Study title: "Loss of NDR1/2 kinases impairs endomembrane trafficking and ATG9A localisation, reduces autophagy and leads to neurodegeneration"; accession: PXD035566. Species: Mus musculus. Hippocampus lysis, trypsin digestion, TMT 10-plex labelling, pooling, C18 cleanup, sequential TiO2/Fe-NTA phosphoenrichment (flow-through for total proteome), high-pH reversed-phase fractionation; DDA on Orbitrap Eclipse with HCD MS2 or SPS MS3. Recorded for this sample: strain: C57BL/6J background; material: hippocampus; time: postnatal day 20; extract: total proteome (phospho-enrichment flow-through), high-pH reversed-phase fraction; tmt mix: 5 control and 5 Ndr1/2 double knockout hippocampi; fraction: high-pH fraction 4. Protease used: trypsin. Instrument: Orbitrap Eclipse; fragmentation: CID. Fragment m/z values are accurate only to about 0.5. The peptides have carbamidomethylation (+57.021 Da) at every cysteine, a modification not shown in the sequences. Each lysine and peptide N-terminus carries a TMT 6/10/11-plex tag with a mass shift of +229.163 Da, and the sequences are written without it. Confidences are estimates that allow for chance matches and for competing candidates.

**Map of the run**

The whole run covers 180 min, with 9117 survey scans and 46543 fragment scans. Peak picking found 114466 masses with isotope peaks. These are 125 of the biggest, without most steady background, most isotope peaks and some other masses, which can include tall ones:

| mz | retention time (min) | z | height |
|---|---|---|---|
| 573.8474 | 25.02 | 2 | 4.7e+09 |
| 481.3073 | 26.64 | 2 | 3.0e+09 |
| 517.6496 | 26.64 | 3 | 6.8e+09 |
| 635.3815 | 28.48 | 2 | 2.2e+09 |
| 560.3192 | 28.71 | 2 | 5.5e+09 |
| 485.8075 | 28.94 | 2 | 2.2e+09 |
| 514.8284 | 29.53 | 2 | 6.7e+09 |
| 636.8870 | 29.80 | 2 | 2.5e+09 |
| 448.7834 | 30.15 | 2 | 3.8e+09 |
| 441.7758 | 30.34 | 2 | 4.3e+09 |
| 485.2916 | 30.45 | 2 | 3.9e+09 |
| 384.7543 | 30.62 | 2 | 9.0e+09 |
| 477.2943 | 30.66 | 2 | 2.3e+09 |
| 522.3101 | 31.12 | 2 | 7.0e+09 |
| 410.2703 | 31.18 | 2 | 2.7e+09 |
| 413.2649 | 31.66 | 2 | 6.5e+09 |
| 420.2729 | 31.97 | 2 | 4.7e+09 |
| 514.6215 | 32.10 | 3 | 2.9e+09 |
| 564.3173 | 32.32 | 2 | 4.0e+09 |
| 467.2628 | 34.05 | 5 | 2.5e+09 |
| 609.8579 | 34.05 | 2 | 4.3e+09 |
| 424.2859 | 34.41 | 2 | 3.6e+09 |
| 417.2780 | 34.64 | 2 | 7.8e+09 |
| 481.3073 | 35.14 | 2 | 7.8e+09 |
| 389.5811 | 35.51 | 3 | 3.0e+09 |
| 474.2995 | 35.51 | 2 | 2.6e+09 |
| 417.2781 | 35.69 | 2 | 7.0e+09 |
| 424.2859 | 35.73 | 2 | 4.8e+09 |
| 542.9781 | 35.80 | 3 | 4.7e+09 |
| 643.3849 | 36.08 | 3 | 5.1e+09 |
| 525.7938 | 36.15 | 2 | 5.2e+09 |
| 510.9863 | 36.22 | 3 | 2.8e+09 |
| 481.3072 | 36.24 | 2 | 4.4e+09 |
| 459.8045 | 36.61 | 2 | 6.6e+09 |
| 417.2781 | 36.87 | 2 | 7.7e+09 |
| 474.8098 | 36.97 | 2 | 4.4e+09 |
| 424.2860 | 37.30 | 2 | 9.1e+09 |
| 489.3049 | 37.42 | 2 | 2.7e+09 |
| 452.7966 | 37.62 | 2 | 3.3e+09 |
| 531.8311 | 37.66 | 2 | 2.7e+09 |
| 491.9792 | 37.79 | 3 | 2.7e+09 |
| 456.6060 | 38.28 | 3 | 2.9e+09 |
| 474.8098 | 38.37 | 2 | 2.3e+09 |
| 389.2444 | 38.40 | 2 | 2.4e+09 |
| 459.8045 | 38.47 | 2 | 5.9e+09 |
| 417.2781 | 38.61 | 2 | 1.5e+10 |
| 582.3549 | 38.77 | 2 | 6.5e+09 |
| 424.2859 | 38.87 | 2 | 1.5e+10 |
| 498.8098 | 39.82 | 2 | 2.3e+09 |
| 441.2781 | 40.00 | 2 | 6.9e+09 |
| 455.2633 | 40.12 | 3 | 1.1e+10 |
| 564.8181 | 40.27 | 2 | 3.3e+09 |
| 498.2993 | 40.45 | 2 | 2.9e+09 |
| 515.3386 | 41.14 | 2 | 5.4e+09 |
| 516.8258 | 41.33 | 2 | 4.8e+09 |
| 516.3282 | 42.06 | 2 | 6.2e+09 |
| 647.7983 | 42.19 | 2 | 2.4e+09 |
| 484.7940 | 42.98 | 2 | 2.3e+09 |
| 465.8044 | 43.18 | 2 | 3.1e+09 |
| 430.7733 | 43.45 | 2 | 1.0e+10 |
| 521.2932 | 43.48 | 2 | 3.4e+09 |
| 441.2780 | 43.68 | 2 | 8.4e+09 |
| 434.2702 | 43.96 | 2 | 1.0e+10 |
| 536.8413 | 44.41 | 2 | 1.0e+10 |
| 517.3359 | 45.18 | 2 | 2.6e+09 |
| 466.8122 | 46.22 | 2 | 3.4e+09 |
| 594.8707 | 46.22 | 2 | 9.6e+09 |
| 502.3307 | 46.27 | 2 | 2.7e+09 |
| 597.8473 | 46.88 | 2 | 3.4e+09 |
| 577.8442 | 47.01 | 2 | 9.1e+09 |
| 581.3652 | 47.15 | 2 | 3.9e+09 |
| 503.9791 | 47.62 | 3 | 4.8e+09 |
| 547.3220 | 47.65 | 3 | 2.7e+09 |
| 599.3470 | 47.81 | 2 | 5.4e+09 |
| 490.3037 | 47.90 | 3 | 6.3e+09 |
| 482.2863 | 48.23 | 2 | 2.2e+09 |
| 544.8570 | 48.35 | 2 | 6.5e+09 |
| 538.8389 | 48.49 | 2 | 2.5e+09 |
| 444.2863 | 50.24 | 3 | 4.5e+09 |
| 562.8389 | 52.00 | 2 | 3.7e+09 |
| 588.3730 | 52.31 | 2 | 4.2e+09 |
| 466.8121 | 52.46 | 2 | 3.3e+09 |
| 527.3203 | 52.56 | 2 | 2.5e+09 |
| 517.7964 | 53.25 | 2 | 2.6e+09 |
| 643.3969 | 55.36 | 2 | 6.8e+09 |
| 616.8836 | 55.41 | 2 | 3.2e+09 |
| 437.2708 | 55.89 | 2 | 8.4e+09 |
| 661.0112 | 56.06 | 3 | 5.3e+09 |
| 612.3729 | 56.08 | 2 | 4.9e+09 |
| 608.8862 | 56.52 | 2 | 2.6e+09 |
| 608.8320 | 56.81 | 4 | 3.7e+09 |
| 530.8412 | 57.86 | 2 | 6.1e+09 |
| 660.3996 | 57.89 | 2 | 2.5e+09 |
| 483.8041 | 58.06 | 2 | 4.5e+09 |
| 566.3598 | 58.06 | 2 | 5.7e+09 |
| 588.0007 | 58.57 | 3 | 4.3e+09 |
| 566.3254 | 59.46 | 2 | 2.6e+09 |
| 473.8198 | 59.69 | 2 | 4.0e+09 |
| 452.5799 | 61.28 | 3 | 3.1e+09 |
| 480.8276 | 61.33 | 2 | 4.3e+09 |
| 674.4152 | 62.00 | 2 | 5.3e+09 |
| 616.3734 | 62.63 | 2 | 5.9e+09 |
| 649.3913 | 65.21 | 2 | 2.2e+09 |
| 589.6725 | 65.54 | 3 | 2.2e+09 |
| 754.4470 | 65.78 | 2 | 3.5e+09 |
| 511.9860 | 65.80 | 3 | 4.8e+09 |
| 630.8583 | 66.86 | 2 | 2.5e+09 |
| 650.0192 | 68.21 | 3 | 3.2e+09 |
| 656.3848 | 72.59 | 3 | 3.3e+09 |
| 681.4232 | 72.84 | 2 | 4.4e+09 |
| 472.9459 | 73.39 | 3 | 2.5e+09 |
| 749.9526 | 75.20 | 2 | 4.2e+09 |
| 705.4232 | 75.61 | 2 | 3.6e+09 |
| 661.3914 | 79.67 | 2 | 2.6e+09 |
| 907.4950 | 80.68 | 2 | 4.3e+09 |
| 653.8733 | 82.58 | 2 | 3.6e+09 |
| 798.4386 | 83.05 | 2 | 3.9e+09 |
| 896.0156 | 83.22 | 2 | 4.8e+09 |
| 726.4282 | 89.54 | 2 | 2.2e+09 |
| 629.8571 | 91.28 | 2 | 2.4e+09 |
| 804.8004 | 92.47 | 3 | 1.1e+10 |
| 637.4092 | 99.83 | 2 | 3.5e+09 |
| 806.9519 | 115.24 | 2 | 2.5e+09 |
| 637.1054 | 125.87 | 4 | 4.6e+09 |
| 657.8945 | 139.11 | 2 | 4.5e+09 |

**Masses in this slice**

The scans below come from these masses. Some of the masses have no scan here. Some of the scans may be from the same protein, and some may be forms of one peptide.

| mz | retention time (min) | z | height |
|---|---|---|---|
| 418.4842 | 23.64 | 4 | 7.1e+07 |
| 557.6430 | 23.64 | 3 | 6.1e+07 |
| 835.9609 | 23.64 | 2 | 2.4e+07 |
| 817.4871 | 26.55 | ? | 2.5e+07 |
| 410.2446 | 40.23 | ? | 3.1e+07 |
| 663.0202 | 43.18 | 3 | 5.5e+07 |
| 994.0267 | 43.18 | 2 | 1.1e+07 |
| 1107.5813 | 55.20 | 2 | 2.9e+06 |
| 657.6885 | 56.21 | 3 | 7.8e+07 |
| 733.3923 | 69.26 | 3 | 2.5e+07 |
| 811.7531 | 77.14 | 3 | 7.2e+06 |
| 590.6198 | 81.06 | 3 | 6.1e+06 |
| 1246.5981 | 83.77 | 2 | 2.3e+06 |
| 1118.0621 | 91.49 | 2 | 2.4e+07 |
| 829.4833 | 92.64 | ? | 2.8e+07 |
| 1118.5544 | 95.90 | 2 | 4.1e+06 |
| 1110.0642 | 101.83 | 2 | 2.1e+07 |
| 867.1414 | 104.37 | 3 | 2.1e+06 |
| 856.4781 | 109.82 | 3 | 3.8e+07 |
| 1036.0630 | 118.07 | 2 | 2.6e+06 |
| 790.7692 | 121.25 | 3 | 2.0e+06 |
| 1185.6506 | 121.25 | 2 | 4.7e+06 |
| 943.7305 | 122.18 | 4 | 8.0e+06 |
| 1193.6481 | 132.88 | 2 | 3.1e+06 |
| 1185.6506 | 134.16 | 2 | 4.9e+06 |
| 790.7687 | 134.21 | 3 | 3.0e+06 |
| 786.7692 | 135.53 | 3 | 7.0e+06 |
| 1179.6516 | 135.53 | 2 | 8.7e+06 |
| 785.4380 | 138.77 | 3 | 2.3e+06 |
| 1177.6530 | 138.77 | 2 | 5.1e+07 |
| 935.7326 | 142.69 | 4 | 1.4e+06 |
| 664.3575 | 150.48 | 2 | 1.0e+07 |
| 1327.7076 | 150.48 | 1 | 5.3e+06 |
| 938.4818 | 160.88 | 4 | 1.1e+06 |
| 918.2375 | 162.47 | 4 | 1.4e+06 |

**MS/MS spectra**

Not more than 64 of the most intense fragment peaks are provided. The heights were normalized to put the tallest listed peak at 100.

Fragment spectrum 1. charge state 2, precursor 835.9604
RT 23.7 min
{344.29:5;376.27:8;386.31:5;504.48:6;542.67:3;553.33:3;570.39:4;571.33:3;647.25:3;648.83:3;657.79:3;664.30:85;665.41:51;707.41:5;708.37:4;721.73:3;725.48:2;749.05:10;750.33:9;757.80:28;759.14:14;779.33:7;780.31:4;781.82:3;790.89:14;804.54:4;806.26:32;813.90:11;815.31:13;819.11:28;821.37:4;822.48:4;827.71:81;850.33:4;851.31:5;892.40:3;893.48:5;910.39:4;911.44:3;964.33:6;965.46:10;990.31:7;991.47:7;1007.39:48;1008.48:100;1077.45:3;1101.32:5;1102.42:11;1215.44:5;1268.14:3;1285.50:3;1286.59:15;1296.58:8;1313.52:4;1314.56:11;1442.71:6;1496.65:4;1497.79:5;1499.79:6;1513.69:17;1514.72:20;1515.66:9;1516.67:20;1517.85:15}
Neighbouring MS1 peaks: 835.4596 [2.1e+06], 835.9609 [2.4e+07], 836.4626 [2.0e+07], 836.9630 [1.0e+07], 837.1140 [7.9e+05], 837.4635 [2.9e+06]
Peak identities: 376.27 (y1+ +K), 664.30 (y3+ +CQ), 779.33 (y4+ +D), 850.33 (y5+ +A), 964.33 (y6+ +N), 1285.50 (y9+ +ALH), 386.31 (b1+ +R), 570.39 (b3+ +AL), 707.41 (b4+ +H), 821.37 (b5+ +N), 892.40 (b6+ +A), 1007.39 (b7+ +D), 647.25 (y3-NH3+), 553.33 (b3-NH3+), 804.54 (b5-NH3+), 780.31 (y4+ iso1)
Likeliest peptide: RALHNADCQK (confident)

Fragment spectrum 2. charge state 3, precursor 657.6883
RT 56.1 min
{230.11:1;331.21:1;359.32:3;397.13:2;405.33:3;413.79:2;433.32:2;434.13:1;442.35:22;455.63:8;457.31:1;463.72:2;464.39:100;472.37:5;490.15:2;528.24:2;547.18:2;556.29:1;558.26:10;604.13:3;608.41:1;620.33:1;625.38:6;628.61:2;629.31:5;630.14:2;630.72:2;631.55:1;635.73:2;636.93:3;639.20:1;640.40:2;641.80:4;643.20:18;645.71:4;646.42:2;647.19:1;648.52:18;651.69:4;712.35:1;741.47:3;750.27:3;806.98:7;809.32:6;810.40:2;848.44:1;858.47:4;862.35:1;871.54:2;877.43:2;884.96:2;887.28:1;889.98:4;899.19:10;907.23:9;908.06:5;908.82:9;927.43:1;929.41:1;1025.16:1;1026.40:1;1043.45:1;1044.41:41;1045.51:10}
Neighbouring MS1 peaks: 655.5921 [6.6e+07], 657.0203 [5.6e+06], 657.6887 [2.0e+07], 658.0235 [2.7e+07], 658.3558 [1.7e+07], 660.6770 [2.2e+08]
Peak identities: 413.79 (y7++), 464.39 (y8++ +T), 442.35 (y12+++), 806.98 (y15++ +MGT), 359.32 (b1+ +E), 648.52 (b4+ +MGT), 858.47 (b6+ +PL), 1044.41 (b8+ +AD), 899.19 (b15++), 1045.51 (b8+ iso1)
Likeliest peptide: EMGTPLADTPTRPVTR (confident)

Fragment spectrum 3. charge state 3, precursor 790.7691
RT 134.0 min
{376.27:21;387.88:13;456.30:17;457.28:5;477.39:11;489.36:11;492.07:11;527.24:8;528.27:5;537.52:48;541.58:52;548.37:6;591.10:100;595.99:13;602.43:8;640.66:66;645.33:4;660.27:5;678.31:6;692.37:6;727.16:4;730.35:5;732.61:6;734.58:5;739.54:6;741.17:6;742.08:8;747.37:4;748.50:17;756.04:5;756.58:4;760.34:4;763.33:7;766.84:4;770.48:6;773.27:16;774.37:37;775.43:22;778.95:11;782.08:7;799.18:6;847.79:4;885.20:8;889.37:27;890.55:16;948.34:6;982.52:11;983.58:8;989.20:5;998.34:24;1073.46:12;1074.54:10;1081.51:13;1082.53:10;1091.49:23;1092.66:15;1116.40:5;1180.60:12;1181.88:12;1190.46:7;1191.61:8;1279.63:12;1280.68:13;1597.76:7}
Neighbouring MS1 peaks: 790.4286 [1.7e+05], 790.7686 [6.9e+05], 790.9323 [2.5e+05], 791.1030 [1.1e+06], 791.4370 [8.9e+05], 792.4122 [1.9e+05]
Peak identities: 376.27 (y1+ +K), 477.39 (y2+ +T), 548.37 (y3+ +A), 774.37 (y5+ +PE), 387.88 (y5++), 889.37 (y6+ +D), 1091.49 (y7+ +W[Oxidation]), 1190.46 (y8+ +V), 595.99 (y8++), 645.33 (y9++ +V), 456.30 (b2+ +II), 982.52 (b8+), 1081.51 (b9+ +V), 541.58 (b9++), 1180.60 (b10+ +V), 591.10 (b10++), 1279.63 (b11+ +V), 640.66 (b11++), 998.34 (b17++), 660.27 (y4-NH3+), 1073.46 (y7-H2O+), 778.95 (y12-H2O++), 457.28 (b2+ iso1), 775.43 (y5+ iso1), 890.55 (y6+ iso1), 983.58 (b8+ iso1), 1074.54 (y7-H2O+ iso1), 1082.53 (b9+ iso1), 1092.66 (y7+ iso1)
Likeliest peptide: IIPGADADVVVW[Oxidation]DPEATK (probable)

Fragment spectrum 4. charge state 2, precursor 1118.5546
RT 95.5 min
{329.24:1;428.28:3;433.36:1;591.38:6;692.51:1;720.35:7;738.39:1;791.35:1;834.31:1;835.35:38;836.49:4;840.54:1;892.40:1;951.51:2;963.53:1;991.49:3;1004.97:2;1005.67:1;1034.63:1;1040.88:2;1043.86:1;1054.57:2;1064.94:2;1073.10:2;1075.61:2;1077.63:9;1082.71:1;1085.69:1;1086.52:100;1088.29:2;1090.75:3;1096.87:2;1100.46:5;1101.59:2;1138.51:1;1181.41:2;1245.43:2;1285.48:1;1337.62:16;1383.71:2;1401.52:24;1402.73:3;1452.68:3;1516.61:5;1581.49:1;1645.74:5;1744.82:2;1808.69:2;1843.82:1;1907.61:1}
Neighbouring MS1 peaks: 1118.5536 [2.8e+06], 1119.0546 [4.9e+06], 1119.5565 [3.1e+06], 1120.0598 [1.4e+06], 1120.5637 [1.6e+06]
Peak identities: 791.35 (y6+), 951.51 (y7+ +C), 1401.52 (y11+), 1808.69 (y14+ +YEN[Deamidated]), 329.24 (b1+ +V), 428.28 (b2+ +V), 835.35 (b5+ +YEN[Deamidated]), 892.40 (b6+ +G), 991.49 (b7+ +V), 1138.51 (b8+ +F), 1383.71 (y11-H2O+), 836.49 (b5+ iso1)
Likeliest peptide: VVYEN[Deamidated]GVFM[Oxidation]CAEGTGK (probable)

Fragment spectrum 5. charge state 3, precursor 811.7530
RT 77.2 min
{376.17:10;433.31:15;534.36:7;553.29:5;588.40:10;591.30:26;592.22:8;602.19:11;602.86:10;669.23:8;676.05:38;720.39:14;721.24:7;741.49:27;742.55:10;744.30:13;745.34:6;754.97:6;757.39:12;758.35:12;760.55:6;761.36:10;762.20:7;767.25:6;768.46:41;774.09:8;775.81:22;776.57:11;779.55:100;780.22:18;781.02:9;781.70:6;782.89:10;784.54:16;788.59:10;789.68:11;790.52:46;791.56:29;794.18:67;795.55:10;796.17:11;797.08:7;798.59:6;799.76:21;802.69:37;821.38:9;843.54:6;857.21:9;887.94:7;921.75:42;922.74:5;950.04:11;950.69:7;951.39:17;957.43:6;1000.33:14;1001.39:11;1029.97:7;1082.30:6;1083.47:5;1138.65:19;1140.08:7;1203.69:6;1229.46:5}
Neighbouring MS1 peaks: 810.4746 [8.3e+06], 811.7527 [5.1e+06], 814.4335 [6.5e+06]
Peak identities: 376.17 (y1+ +K), 433.31 (y2+ +G), 534.36 (y3+ +T), 591.30 (y4+ +G), 720.39 (y5+ +E), 951.39 (y7+ +CA), 1229.46 (y9+ +FM), 1203.69 (b9+), 602.19 (b9++), 676.05 (b10++ +F), 821.38 (b12++ +MC), 857.21 (b13++ +A), 921.75 (b14++ +E), 950.04 (b15++ +G), 1000.33 (b16++ +T), 741.49 (b11++ or y12-H2O++), 592.22 (y4+ iso1), 721.24 (y5+ iso1)
Likeliest peptide: GRVVYENGVFMCAEGTGK as its M+1 isotope (confident)

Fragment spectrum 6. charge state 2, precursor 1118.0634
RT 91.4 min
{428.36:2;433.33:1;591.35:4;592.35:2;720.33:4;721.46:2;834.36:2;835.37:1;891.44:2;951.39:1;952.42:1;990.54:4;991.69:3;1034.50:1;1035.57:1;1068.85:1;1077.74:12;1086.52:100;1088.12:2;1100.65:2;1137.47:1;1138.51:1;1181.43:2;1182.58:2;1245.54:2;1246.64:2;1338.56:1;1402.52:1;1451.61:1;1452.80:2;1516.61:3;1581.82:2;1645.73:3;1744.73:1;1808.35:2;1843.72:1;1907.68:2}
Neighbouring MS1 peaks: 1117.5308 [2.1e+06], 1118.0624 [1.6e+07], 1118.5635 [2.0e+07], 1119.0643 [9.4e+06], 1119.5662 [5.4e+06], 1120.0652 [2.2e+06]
Peak identities: 951.39 (y7+), 891.44 (b6+), 990.54 (b7+ +V), 952.42 (y7+ iso1), 991.69 (b7+ iso1)
Likeliest peptide: VVYENGVFM[Oxidation]CAEGTGK (probable)

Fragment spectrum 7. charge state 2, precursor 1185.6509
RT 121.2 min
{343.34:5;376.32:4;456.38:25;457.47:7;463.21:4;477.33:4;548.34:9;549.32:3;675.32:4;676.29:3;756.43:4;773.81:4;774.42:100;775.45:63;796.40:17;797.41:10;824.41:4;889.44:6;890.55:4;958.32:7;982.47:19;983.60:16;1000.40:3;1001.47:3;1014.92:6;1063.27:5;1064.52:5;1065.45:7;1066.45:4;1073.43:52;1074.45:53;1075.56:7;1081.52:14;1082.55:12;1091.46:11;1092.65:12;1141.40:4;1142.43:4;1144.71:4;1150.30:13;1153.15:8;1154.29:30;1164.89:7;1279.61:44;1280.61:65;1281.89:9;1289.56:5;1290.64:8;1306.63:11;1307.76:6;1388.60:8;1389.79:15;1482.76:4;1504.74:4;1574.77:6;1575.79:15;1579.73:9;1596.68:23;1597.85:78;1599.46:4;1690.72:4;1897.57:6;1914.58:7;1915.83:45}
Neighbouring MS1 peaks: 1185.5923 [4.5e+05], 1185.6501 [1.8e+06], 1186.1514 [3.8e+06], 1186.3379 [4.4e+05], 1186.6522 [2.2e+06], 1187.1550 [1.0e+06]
Same neutral mass as scan 3, in a different charge state, but 13 min earlier. Shared peaks include that scan's b9+, b11+, y1+, y2+, y3+, y5+, y6+ and y7+.
Peak identities: 376.32 (y1+ +K), 477.33 (y2+ +T), 548.34 (y3+ +A), 774.42 (y5+ +PE), 889.44 (y6+ +D), 1091.46 (y7+ +W[Oxidation]), 1289.56 (y9+ +VV), 1388.60 (y10+ +V), 1574.77 (y12+ +AD), 343.34 (b1+ +I), 456.38 (b2+ +I), 796.40 (b6+), 982.47 (b8+ +AD), 1081.52 (b9+ +V), 1279.61 (b11+ +VV), 1596.68 (b13+ +W[Oxidation]D), 756.43 (y5-H2O+), 1073.43 (y7-H2O+), 1074.45 (y7-NH3+), 1064.52 (b9-NH3+), 1579.73 (b13-NH3+), 457.47 (b2+ iso1), 549.32 (y3+ iso1), 775.45 (y5+ iso1), 797.41 (b6+ iso1), 890.55 (y6+ iso1), 1075.56 (y7-NH3+ iso1), 1082.55 (b9+ iso1)
Likeliest peptide: IIPGADADVVVW[Oxidation]DPEATK (probable)

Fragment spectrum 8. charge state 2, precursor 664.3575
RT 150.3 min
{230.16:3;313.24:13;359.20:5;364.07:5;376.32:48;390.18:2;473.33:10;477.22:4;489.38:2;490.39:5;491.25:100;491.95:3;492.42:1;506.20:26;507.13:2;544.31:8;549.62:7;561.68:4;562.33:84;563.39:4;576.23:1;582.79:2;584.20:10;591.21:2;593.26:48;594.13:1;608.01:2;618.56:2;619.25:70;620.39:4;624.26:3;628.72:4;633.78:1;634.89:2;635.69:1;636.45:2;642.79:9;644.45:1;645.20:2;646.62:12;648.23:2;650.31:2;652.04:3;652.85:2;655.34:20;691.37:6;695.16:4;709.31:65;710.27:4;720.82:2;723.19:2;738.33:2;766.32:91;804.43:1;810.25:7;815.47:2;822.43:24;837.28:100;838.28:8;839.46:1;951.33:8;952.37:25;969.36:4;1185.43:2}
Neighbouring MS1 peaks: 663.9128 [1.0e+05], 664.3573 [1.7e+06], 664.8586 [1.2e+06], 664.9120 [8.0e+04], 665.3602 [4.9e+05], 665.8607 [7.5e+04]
Peak identities: 376.32 (y1+ +K), 491.25 (y2+ +D), 562.33 (y3+ +A), 709.31 (y4+ +F), 619.25 (b3+ +QCT), 766.32 (b4+ +F), 837.28 (b5+ +A), 952.37 (b6+ +D), 359.20 (y1-NH3+), 473.33 (y2-H2O+), 544.31 (y3-H2O+), 691.37 (y4-H2O+), 591.21 (a3+), 655.34 (precursor-H2O++), 563.39 (y3+ iso1), 620.39 (b3+ iso1), 710.27 (y4+ iso1), 838.28 (b5+ iso1)
Likeliest peptide: QCTFADK (confident)

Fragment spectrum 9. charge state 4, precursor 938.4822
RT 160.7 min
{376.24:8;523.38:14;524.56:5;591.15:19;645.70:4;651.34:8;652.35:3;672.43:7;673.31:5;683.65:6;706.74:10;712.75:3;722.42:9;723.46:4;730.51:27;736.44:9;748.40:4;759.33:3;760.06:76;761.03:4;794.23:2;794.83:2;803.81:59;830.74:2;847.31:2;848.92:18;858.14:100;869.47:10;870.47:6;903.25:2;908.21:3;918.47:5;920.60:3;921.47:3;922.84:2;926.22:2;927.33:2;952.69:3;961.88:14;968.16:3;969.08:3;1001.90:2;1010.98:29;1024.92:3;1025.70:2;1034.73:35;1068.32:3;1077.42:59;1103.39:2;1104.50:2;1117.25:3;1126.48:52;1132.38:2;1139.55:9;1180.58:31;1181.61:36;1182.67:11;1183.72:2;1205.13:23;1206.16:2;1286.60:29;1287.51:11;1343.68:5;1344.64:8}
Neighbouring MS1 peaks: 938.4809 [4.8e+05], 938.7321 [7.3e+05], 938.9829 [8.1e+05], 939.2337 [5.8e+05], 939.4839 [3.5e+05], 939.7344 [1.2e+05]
Peak identities: 376.24 (y1+ +K), 523.38 (y2+ +F), 651.34 (y3+ +Q), 722.42 (y4+ +A), 869.47 (y5+ +F), 1180.58 (y8+ +PDV), 1343.68 (y9+ +Y), 672.43 (y9++), 918.47 (b14++), 968.16 (b15++ +V), 1139.55 (b19++), 760.06 (b19+++), 803.81 (b20+++ +M), 1286.60 (b21++ +Y), 858.14 (b21+++), 524.56 (y2+ iso1), 652.35 (y3+ iso1), 723.46 (y4+ iso1), 870.47 (y5+ iso1)
Likeliest peptide: DLIDRHGEEVTPEDVLSAAMYPDVFAQFK (confident)

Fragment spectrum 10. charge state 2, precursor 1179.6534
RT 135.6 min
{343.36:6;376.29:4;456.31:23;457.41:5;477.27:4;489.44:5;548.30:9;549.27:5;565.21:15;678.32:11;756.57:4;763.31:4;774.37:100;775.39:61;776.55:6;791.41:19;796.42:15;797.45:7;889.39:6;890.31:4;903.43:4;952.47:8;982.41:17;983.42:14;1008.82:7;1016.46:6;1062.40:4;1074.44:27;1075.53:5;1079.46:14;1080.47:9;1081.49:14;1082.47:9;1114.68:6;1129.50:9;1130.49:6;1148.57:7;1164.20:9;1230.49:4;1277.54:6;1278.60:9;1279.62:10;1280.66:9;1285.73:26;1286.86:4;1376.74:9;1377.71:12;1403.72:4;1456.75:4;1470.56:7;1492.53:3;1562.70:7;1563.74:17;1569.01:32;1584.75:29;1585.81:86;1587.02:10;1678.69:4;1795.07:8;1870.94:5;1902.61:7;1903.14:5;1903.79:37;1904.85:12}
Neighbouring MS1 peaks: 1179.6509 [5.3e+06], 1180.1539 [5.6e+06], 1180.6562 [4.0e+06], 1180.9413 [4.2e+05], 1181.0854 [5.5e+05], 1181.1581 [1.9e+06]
Relative to scan 3, this peptide measures about 11.99 Da lighter. Shared peaks include that scan's b8+, b9+, b11+, y1+, y2+, y3+, y5+ and y6+. Moved by the same mass: scan 3's y7+ to 1079.46.
Peak identities: 376.29 (y1+ +K), 477.27 (y2+ +T), 548.30 (y3+ +A), 774.37 (y5+ +PE), 889.39 (y6+ +D), 1079.46 (y7+ +W[Trp->Kynurenin]), 1277.54 (y9+ +VV), 1376.74 (y10+ +V), 1562.70 (y12+ +AD), 903.43 (y15++ +GAD), 952.47 (y16++ +P), 343.36 (b1+ +I), 456.31 (b2+ +I), 796.42 (b6+), 982.41 (b8+ +AD), 1081.49 (b9+ +V), 1279.62 (b11+ +VV), 1584.75 (b13+ +W[Trp->Kynurenin]D), 1062.40 (y7-NH3+), 457.41 (b2+ iso1), 775.39 (y5+ iso1), 797.45 (b6+ iso1), 890.31 (y6+ iso1), 1080.47 (y7+ iso1), 1082.47 (b9+ iso1), 1280.66 (b11+ iso1)
Likeliest peptide: IIPGADADVVVW[Trp->Kynurenin]DPEATK (probable)

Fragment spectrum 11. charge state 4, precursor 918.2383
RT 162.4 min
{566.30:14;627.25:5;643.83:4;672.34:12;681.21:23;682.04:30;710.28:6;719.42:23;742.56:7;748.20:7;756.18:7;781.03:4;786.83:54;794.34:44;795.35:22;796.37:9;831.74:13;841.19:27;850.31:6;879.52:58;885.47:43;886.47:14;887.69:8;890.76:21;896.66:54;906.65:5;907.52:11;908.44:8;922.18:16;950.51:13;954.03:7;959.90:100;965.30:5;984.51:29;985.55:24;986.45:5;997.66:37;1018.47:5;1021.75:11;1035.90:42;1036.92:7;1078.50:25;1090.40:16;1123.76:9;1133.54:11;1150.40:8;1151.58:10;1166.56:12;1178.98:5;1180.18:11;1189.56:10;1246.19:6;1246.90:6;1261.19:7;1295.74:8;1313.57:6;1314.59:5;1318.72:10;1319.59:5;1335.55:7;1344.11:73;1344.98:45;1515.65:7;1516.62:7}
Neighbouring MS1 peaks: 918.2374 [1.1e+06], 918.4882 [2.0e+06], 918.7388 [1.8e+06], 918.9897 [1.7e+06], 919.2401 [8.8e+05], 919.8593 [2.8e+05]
Peak identities: 566.30 (y4+), 681.21 (y5+ +D), 794.34 (y6+ +I), 907.52 (y7+ +I), 1150.40 (y9+ +DQ), 1313.57 (y10+ +Y), 1515.65 (y12+ +SD), 1189.56 (y19++), 1344.11 (y22++ +PVI), 627.25 (b4+), 885.47 (b6+ +EE), 984.51 (b7+ +V), 965.30 (b15++), 1021.75 (b16++ +I), 1078.50 (b17++ +I), 719.42 (b17+++), 786.83 (b19+++ +SD), 879.52 (b21+++ +YD), 922.18 (b22+++ +Q), 959.90 (b23+++ +I), 1035.90 (b25+++ +ID), 1018.47 (y8-NH3+), 1133.54 (y9-NH3+), 1123.76 (y18-H2O++), 1180.18 (y19-H2O++), 795.35 (y6+ iso1), 886.47 (b6+ iso1), 908.44 (y7+ iso1), 1314.59 (y10+ iso1), 1516.62 (y12+ iso1)
Likeliest peptide: LNLGEEVPVIIHRDNIISDYDQIIDYVER (confident)

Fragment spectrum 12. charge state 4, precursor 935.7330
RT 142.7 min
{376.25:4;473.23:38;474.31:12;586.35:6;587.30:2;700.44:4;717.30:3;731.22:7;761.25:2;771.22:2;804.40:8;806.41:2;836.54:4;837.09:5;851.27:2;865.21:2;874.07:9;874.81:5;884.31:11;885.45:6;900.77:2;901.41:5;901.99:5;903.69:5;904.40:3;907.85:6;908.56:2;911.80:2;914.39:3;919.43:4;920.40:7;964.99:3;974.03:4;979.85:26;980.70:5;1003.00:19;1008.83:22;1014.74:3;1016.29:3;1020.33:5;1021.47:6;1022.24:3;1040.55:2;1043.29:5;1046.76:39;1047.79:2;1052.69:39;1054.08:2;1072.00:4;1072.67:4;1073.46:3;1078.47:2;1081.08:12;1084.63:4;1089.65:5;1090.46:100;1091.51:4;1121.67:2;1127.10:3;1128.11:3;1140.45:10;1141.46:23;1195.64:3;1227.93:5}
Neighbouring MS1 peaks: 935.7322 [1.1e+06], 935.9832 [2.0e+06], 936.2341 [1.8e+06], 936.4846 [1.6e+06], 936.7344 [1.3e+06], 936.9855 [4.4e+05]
Peak identities: 376.25 (y1+ +K), 473.23 (y2+ +P), 586.35 (y3+ +I), 717.30 (y4+ +M), 804.40 (y5+ +S), 919.43 (y6+ +D), 1121.67 (y8+ +TT), 1052.69 (y26+++), 1090.46 (y27+++ +L), 884.31 (b6+), 1072.00 (b17++), 874.07 (b21+++), 979.85 (b24+++ +TTD), 901.41 (y6-H2O+), 1140.45 (b18++ or y18++), 474.31 (y2+ iso1), 587.30 (y3+ iso1), 885.45 (b6+ iso1)
Likeliest peptide: ELLDALPMDAYTHGCILHPELTTDSMIPK (confident)

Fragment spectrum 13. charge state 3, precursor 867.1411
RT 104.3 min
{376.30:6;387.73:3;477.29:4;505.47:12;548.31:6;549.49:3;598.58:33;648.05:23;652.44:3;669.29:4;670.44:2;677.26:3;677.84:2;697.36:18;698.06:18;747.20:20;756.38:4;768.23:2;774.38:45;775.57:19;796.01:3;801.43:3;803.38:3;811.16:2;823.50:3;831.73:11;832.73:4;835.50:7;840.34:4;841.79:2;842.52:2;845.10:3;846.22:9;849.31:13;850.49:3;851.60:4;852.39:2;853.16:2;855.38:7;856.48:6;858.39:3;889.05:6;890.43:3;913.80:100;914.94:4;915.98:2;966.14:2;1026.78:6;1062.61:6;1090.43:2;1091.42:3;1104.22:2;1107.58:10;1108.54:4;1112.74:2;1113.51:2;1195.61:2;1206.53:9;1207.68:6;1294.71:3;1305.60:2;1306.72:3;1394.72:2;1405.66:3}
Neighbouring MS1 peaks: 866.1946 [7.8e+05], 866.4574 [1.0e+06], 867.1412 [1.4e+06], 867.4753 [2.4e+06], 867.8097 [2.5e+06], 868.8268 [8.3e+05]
Compared with scan 7, the neutral mass is about 229.11 Da heavier. The peaks in common include scan 7's y1+, y2+, y3+ and y5+.
Peak identities: 376.30 (y1+ +K), 477.29 (y2+ +T), 548.31 (y3+ +A), 677.26 (y4+ +E), 774.38 (y5+ +P), 387.73 (y5++), 1107.58 (y7+ +W[Dioxidation]D), 1206.53 (y8+ +V), 1305.60 (y9+ +V), 796.01 (y12++ +ADV), 889.05 (y14++ +AD), 966.14 (y16++ +PG), 823.50 (b6+), 505.47 (b8++ +AD), 1195.61 (b10+ +AD), 598.58 (b10++), 1294.71 (b11+ +V), 648.05 (b11++), 697.36 (b12++ +V), 747.20 (b13++ +V), 913.80 (b15++ +W[Dioxidation]D), 756.38 (y5-H2O+), 652.44 (b4-NH3+), 1062.61 (b9-H2O+), 549.49 (y3+ iso1), 775.57 (y5+ iso1), 1108.54 (y7+ iso1), 1207.68 (y8+ iso1)
Likeliest peptide: GRIIPGADADVVVW[Dioxidation]DPEATK (probable)

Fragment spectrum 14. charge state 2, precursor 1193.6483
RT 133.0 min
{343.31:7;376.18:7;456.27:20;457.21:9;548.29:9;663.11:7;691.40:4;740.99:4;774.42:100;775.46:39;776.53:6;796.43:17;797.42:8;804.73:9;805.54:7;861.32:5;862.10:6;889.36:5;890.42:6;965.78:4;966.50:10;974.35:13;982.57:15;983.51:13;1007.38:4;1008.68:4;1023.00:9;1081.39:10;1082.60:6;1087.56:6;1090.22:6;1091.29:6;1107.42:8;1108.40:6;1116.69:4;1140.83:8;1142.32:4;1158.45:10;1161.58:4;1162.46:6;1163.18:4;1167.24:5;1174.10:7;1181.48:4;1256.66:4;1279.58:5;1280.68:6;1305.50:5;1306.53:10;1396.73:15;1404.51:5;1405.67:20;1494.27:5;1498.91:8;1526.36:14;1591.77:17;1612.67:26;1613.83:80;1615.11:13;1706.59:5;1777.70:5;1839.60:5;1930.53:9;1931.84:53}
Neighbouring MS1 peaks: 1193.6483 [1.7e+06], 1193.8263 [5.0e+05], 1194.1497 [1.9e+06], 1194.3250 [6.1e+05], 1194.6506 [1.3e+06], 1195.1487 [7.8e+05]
Compared with scan 13, this peptide measures about 213.12 Da lighter. The peaks in common include that scan's y1+, y3+, y5+, y7+ and y9+. Shifted by that mass: that scan's b10+ to 982.57 (b8+ here), b11+ to 1081.39 (b9+ here).
Peak identities: 376.18 (y1+ +K), 548.29 (y3+ +AT), 774.42 (y5+ +PE), 889.36 (y6+ +D), 1107.42 (y7+ +W[Dioxidation]), 1305.50 (y9+ +VV), 1404.51 (y10+ +V), 1023.00 (y17++), 343.31 (b1+ +I), 456.27 (b2+ +I), 796.43 (b6+), 982.57 (b8+ +AD), 1081.39 (b9+ +V), 1279.58 (b11+ +VV), 1612.67 (b13+ +W[Dioxidation]D), 775.46 (y5+ iso1), 797.42 (b6+ iso1), 1108.40 (y7+ iso1)
Likeliest peptide: IIPGADADVVVW[Dioxidation]DPEATK (probable)

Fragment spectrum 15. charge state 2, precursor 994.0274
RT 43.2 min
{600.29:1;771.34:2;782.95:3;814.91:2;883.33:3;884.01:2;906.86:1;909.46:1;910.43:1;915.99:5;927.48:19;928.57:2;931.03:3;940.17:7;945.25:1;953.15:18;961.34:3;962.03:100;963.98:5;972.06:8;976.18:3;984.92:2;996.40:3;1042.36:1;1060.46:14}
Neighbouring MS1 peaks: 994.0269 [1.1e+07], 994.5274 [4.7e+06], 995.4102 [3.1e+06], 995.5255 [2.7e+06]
Peak identities: 927.48 (y8+), 1060.46 (b8+), 928.57 (y8+ iso1)
Likeliest peptide: EM[Oxidation]GTPLADTPTRPVTR (probable)

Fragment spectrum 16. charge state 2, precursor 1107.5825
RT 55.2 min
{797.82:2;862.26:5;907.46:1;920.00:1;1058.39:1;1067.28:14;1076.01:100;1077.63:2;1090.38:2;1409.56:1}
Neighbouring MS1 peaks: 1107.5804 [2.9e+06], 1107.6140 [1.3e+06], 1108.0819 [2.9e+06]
Peak identities: 907.46 (y7+), 1077.63 (y9+ +AV), 862.26 (y14++)
Likeliest peptide: M[Oxidation]DENRFVAVTSSNAAK (probable)

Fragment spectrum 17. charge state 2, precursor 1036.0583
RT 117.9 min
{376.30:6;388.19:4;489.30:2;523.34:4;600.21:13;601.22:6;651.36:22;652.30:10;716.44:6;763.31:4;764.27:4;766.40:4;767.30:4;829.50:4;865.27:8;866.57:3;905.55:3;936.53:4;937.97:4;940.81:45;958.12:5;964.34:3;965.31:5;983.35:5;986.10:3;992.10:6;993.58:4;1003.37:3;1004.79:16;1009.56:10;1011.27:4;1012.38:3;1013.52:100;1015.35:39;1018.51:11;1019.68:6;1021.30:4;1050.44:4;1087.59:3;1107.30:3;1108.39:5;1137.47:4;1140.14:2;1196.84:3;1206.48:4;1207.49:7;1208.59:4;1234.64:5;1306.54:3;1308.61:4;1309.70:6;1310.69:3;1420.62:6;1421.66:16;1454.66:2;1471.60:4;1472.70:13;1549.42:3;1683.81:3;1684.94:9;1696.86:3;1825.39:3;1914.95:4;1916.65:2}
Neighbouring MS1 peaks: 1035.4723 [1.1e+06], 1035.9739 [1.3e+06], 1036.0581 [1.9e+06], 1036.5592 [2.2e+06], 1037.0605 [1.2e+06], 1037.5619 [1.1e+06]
Peak identities: none made
Likeliest peptide: unidentified

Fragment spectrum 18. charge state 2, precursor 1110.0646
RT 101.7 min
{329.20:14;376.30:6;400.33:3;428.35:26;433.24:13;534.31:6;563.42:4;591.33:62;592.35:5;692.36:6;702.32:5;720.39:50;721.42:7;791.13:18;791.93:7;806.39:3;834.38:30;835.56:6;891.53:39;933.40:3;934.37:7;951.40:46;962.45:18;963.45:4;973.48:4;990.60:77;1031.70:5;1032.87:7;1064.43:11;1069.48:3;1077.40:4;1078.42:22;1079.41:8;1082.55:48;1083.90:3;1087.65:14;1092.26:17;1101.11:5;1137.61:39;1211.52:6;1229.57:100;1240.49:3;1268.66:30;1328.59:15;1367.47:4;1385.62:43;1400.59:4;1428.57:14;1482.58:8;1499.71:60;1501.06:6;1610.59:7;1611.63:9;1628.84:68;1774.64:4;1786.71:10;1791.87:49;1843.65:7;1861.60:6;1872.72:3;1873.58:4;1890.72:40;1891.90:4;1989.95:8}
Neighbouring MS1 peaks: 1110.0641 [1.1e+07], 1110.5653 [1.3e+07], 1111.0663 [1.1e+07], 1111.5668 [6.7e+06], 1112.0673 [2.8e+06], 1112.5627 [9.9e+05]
Against scan 6, the neutral mass is about 16.00 Da lighter. Shared peaks include that scan's b6+, b7+ and y7+.
Peak identities: 376.30 (y1+ +K), 433.24 (y2+ +G), 534.31 (y3+ +T), 951.40 (y7+), 1082.55 (y8+ +M), 1229.57 (y9+ +F), 1328.59 (y10+ +V), 1385.62 (y11+ +G), 1499.71 (y12+ +N), 1628.84 (y13+ +E), 1791.87 (y14+ +Y), 1890.72 (y15+ +V), 329.20 (b1+ +V), 428.35 (b2+ +V), 834.38 (b5+ +YEN), 891.53 (b6+ +G), 990.60 (b7+ +V), 1137.61 (b8+ +F), 1268.66 (b9+ +M), 1428.57 (b10+ +C), 1786.71 (b14+), 933.40 (y7-H2O+), 934.37 (y7-NH3+), 1064.43 (y8-H2O+), 1211.52 (y9-H2O+), 1872.72 (y15-H2O+), 973.48 (b7-NH3+), 400.33 (a2+), 563.42 (a3+), 692.36 (a4+), 962.45 (a7+), 1400.59 (a10+), 591.33 (y4+ or b3+), 720.39 (y5+ or b4+), 1482.58 (y12-NH3+ or b11-NH3+), 1611.63 (b12-NH3+ or y13-NH3+), 1101.11 (precursor-H2O++), 835.56 (b5+ iso1), 1873.58 (y15-H2O+ iso1), 1891.90 (y15+ iso1)
Likeliest peptide: VVYENGVFMCAEGTGK (confident)

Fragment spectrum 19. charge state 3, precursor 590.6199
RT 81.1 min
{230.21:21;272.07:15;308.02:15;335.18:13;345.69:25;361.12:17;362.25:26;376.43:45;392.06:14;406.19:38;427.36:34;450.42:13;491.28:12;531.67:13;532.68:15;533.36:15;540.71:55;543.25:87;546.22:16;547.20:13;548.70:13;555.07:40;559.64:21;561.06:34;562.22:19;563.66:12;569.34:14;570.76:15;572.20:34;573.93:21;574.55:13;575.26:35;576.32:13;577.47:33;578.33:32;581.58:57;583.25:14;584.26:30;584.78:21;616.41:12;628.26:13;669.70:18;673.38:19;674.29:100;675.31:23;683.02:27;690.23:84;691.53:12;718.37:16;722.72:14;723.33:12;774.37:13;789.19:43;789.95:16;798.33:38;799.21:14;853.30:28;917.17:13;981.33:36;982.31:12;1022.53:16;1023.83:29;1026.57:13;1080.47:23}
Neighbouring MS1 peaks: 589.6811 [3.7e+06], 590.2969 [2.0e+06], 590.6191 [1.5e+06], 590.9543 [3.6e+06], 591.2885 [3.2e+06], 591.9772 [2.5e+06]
Peak identities: none made
Likeliest peptide: not identified

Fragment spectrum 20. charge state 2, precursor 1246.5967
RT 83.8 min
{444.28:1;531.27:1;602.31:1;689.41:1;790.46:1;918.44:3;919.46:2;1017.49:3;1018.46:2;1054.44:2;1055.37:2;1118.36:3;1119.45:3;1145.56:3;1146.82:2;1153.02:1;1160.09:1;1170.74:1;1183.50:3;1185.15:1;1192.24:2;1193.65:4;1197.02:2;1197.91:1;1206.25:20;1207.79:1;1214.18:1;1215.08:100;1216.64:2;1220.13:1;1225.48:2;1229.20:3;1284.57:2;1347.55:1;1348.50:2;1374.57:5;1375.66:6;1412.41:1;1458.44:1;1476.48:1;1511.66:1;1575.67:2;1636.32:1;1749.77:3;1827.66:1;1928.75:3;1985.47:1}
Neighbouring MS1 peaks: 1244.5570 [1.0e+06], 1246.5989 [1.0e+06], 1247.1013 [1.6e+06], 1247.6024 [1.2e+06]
Peak identities: 1118.36 (y8+), 531.27 (b3+ +TIS), 602.31 (b4+ +A), 918.44 (b7+ +STQ), 1017.49 (b8+ +V), 1145.56 (b9+ +Q), 1374.57 (b12+ +GGD), 919.46 (b7+ iso1), 1018.46 (b8+ iso1)
Likeliest peptide: TISASTQVQGGDFNLYENM[Dioxidation]R (unlikely)

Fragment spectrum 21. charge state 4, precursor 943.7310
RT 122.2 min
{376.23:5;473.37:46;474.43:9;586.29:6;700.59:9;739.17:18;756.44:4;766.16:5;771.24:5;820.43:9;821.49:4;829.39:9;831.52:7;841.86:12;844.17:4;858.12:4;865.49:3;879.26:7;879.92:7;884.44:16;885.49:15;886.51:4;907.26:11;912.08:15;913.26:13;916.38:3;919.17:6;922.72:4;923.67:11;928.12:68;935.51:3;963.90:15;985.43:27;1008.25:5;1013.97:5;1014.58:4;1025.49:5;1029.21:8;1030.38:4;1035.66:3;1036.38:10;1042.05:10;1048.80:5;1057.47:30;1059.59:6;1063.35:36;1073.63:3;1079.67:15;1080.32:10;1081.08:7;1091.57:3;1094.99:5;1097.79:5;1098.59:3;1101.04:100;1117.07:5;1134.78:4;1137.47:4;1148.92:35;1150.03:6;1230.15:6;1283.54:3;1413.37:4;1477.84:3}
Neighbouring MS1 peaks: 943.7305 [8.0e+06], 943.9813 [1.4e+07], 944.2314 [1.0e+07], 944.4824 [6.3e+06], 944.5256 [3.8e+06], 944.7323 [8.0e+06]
Compared with scan 12, the neutral mass is about 31.99 Da heavier. Recurring here: that scan's b6+, y1+, y2+ and y3+. Shifted by that mass, divided by the ion's charge: that scan's y26+++ to 1063.35, y27+++ to 1101.04.
Peak identities: 376.23 (y1+ +K), 473.37 (y2+ +P), 586.29 (y3+ +I), 820.43 (y5+ +SM[Oxidation]), 935.51 (y6+ +D), 1036.38 (y7+ +T), 1137.47 (y8+ +T), 1029.21 (y16++), 1097.79 (y17++ +H), 1063.35 (y26+++), 1101.04 (y27+++ +L), 700.59 (b4+), 771.24 (b5+ +A), 884.44 (b6+ +L), 1477.84 (b11+), 1080.32 (b17++), 1148.92 (b18++ +H), 739.17 (y11++ or b11++), 474.43 (y2+ iso1), 821.49 (y5+ iso1)
Likeliest peptide: ELLDALPM[Oxidation]DAYTHGCILHPELTTDSM[Oxidation]IPK (confident)

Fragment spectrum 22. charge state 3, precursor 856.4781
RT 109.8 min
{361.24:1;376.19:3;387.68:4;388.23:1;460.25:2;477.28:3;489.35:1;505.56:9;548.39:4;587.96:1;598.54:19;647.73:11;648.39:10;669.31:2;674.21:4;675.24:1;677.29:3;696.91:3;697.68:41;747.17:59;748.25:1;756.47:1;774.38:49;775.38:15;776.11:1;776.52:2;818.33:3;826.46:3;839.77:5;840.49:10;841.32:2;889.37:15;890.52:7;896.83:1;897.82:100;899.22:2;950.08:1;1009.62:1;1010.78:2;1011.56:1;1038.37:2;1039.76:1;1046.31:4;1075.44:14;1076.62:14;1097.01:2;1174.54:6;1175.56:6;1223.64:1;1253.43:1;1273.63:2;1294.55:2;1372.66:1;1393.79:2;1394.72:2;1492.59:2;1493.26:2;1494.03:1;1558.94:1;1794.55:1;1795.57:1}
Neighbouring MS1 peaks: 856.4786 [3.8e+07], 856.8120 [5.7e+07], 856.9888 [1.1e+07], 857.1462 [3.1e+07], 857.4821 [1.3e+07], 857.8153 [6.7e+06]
Compared with scan 13, this peptide measures about 31.99 Da lighter. The peaks in common include scan 13's b12++, b13++, y1+, y2+, y3+, y4+, y5+ and y5++. Shifted by that mass, divided by the ion's charge: that scan's b15++ to 897.82, y7+ to 1075.44, y8+ to 1174.54, y9+ to 1273.63.
Peak identities: 376.19 (y1+ +K), 477.28 (y2+ +T), 548.39 (y3+ +A), 677.29 (y4+ +E), 774.38 (y5+ +P), 387.68 (y5++), 889.37 (y6+ +D), 1075.44 (y7+ +W), 1174.54 (y8+ +V), 1273.63 (y9+ +V), 1372.66 (y10+ +V), 669.31 (b4+), 505.56 (b8++), 598.54 (b10++ +AD), 647.73 (b11++ +V), 1393.79 (b12+ +V), 697.68 (b12++), 747.17 (b13++ +V), 839.77 (b14++ +W), 897.82 (b15++ +D), 1010.78 (b17++ +PE), 1046.31 (b18++ +A), 775.38 (y5+ iso1), 890.52 (y6+ iso1), 1394.72 (b12+ iso1)
Likeliest peptide: GRIIPGADADVVVWDPEATK (confident)

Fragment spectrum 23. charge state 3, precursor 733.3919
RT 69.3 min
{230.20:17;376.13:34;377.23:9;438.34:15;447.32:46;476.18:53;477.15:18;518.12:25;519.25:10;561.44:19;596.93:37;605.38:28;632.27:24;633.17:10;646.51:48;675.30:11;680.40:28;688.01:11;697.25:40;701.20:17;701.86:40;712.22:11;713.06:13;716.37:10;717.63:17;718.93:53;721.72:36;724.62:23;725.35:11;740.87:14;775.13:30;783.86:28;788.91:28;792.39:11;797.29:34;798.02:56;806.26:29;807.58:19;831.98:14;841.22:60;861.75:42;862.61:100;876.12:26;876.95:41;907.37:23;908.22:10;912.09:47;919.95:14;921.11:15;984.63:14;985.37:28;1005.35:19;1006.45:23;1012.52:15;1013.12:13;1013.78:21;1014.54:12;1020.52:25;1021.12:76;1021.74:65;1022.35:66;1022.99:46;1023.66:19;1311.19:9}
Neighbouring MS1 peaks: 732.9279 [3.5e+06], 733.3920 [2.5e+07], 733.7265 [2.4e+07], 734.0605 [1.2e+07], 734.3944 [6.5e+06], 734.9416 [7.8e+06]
Peak identities: 376.13 (y1+ +K), 447.32 (y2+ +A), 518.12 (y3+ +A), 632.27 (y4+ +N), 806.26 (y6+ +SS), 907.37 (y7+ +T), 1006.45 (y8+ +V), 797.29 (y13++), 861.75 (y14++ +E), 919.95 (y15++ +D), 476.18 (b2+ +MD), 438.34 (b5++ +ENR), 561.44 (b7++ +FV), 596.93 (b8++ +A), 646.51 (b9++ +V), 697.25 (b10++ +T), 783.86 (b12++ +SS), 841.22 (b13++ +N), 912.09 (b15++ +AA), 1005.35 (b6-NH3+), 831.98 (b13-H2O++), 701.20 (b4-H2O+ or y5-H2O+), 740.87 (y12++ or b11++), 377.23 (y1+ iso1), 477.15 (b2+ iso1), 519.25 (y3+ iso1), 633.17 (y4+ iso1), 908.22 (y7+ iso1)
Likeliest peptide: MDENRFVAVTSSNAAK (confident)

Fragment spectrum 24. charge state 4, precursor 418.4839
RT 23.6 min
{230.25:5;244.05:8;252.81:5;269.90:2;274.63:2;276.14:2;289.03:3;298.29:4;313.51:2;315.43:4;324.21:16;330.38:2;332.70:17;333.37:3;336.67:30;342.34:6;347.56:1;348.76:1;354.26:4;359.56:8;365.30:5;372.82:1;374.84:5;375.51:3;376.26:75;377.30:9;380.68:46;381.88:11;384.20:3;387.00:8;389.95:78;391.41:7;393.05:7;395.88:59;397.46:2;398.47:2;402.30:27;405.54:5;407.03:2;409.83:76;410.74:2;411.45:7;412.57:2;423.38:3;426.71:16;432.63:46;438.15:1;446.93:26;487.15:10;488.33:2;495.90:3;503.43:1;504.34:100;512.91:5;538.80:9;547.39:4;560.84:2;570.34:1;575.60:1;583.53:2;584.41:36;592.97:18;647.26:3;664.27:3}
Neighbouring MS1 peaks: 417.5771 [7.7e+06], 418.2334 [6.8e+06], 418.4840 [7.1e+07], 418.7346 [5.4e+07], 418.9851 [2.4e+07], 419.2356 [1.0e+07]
Peak identities: 376.26 (y1+ +K), 504.34 (y2+ +Q), 664.27 (y3+ +C), 332.70 (y3++), 446.93 (b6++), 336.67 (b7+++ +D), 584.41 (b8++ +C), 389.95 (b8+++), 432.63 (b9+++ +Q), 402.30 (b5-H2O++), 377.30 (y1+ iso1)
Likeliest peptide: RALHNADCQK (confident)

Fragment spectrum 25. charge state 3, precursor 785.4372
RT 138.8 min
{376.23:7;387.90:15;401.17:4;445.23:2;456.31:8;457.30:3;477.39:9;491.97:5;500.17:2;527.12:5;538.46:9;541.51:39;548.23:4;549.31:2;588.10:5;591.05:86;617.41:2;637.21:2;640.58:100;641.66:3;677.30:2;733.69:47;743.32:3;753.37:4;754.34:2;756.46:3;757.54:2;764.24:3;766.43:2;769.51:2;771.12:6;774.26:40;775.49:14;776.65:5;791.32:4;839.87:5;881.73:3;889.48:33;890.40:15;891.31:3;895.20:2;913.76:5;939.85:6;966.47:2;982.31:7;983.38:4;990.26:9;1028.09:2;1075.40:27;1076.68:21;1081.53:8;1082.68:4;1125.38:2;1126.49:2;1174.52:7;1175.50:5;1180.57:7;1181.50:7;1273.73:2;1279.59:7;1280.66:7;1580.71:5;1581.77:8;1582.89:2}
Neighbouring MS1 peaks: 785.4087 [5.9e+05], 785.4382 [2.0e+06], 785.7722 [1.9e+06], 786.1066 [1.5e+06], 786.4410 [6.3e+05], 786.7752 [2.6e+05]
Relative to scan 10, this peptide measures about 4.00 Da lighter. The peaks in common include that scan's b8+, b9+, b11+, y1+, y2+, y3+, y5+ and y6+. Shifted by that mass: scan 10's b13+ to 1580.71, y7+ to 1075.40, y9+ to 1273.73.
Peak identities: 376.23 (y1+ +K), 477.39 (y2+ +T), 548.23 (y3+ +A), 677.30 (y4+ +E), 774.26 (y5+ +P), 387.90 (y5++), 889.48 (y6+ +D), 1075.40 (y7+ +W), 538.46 (y7++), 1174.52 (y8+ +V), 1273.73 (y9+ +V), 637.21 (y9++), 456.31 (b2+ +II), 982.31 (b8+), 1081.53 (b9+ +V), 541.51 (b9++), 1180.57 (b10+ +V), 591.05 (b10++), 1279.59 (b11+ +V), 640.58 (b11++), 733.69 (b12++ +W), 1580.71 (b13+ +D), 990.26 (b17++), 756.46 (y5-H2O+), 457.30 (b2+ iso1), 890.40 (y6+ iso1), 983.38 (b8+ iso1), 1082.68 (b9+ iso1), 1175.50 (y8+ iso1)
Likeliest peptide: IIPGADADVVVWDPEATK (confident)

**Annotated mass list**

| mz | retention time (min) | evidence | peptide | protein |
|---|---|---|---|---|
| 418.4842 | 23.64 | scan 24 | RALHNADCQK | Ptn |
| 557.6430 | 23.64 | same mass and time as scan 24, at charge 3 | RALHNADCQK | Ptn |
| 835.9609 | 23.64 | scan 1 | RALHNADCQK | Ptn |
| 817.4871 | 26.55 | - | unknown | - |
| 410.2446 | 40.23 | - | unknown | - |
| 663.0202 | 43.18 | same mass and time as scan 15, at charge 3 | EM[Oxidation]GTPLADTPTRPVTR | Dpysl5 |
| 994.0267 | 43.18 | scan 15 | EM[Oxidation]GTPLADTPTRPVTR | Dpysl5 |
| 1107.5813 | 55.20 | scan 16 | M[Oxidation]DENRFVAVTSSNAAK | Dpysl5 |
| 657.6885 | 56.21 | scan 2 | EMGTPLADTPTRPVTR | Dpysl5 |
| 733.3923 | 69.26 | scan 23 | MDENRFVAVTSSNAAK | Dpysl5 |
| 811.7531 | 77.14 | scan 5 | GRVVYENGVFMCAEGTGK as its M+1 isotope | Dpysl5 |
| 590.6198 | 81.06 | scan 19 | unknown | - |
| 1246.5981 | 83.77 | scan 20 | TISASTQVQGGDFNLYENM[Dioxidation]R (only a guess) | Dpysl5, if the peptide is right |
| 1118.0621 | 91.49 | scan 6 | VVYENGVFM[Oxidation]CAEGTGK | Dpysl5 |
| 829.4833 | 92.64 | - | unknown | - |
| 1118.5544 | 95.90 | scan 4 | VVYEN[Deamidated]GVFM[Oxidation]CAEGTGK | Dpysl5 |
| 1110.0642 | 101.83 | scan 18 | VVYENGVFMCAEGTGK | Dpysl5 |
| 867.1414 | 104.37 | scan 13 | GRIIPGADADVVVW[Dioxidation]DPEATK | Dpysl5 |
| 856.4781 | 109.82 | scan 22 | GRIIPGADADVVVWDPEATK | Dpysl5 |
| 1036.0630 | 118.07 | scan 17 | unknown | - |
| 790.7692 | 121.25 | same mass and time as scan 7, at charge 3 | IIPGADADVVVW[Oxidation]DPEATK | Dpysl5 |
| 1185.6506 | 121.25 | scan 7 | IIPGADADVVVW[Oxidation]DPEATK | Dpysl5 |
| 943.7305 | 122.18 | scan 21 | ELLDALPM[Oxidation]DAYTHGCILHPELTTDSM[Oxidation]IPK | Gdap1l1 |
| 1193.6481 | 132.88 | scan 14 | IIPGADADVVVW[Dioxidation]DPEATK | Dpysl5 |
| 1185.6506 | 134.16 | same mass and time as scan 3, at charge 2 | IIPGADADVVVW[Oxidation]DPEATK | Dpysl5 |
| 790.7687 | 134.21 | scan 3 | IIPGADADVVVW[Oxidation]DPEATK | Dpysl5 |
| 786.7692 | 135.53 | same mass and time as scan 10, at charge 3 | IIPGADADVVVW[Trp->Kynurenin]DPEATK | Dpysl5 |
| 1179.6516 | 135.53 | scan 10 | IIPGADADVVVW[Trp->Kynurenin]DPEATK | Dpysl5 |
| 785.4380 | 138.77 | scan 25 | IIPGADADVVVWDPEATK | Dpysl5 |
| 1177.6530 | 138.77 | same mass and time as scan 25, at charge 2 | IIPGADADVVVWDPEATK | Dpysl5 |
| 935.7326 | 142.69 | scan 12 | ELLDALPMDAYTHGCILHPELTTDSMIPK | Gdap1l1 |
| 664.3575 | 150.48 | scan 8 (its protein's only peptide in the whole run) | QCTFADK | Expressed sequence AU041133 (A0A0J9YVH3) (rests on one peptide) |
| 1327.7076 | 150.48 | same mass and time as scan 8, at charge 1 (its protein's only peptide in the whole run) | QCTFADK | Expressed sequence AU041133 (A0A0J9YVH3) (rests on one peptide) |
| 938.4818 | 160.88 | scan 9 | DLIDRHGEEVTPEDVLSAAMYPDVFAQFK | Pc |
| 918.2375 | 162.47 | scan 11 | LNLGEEVPVIIHRDNIISDYDQIIDYVER | Gdap1l1 |

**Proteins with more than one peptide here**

- Scans 2, 3, 4, 5, 6, 7, 10, 13, 14, 15, 16, 18, 22, 23 and 25: 6 peptides of Dihydropyrimidinase-related protein 5 (Dpysl5, Q9EQF6). These scans cover residues 368-383, 392-411, 443-460 and 506-521 of its 564 residues. Scan 20 may belong here too.
- Scans 11, 12 and 21: 2 peptides of Ganglioside-induced differentiation-associated protein 1-like 1 (Gdap1l1, Q8VE33). These scans cover residues 95-123 and 150-178 of its 370 residues.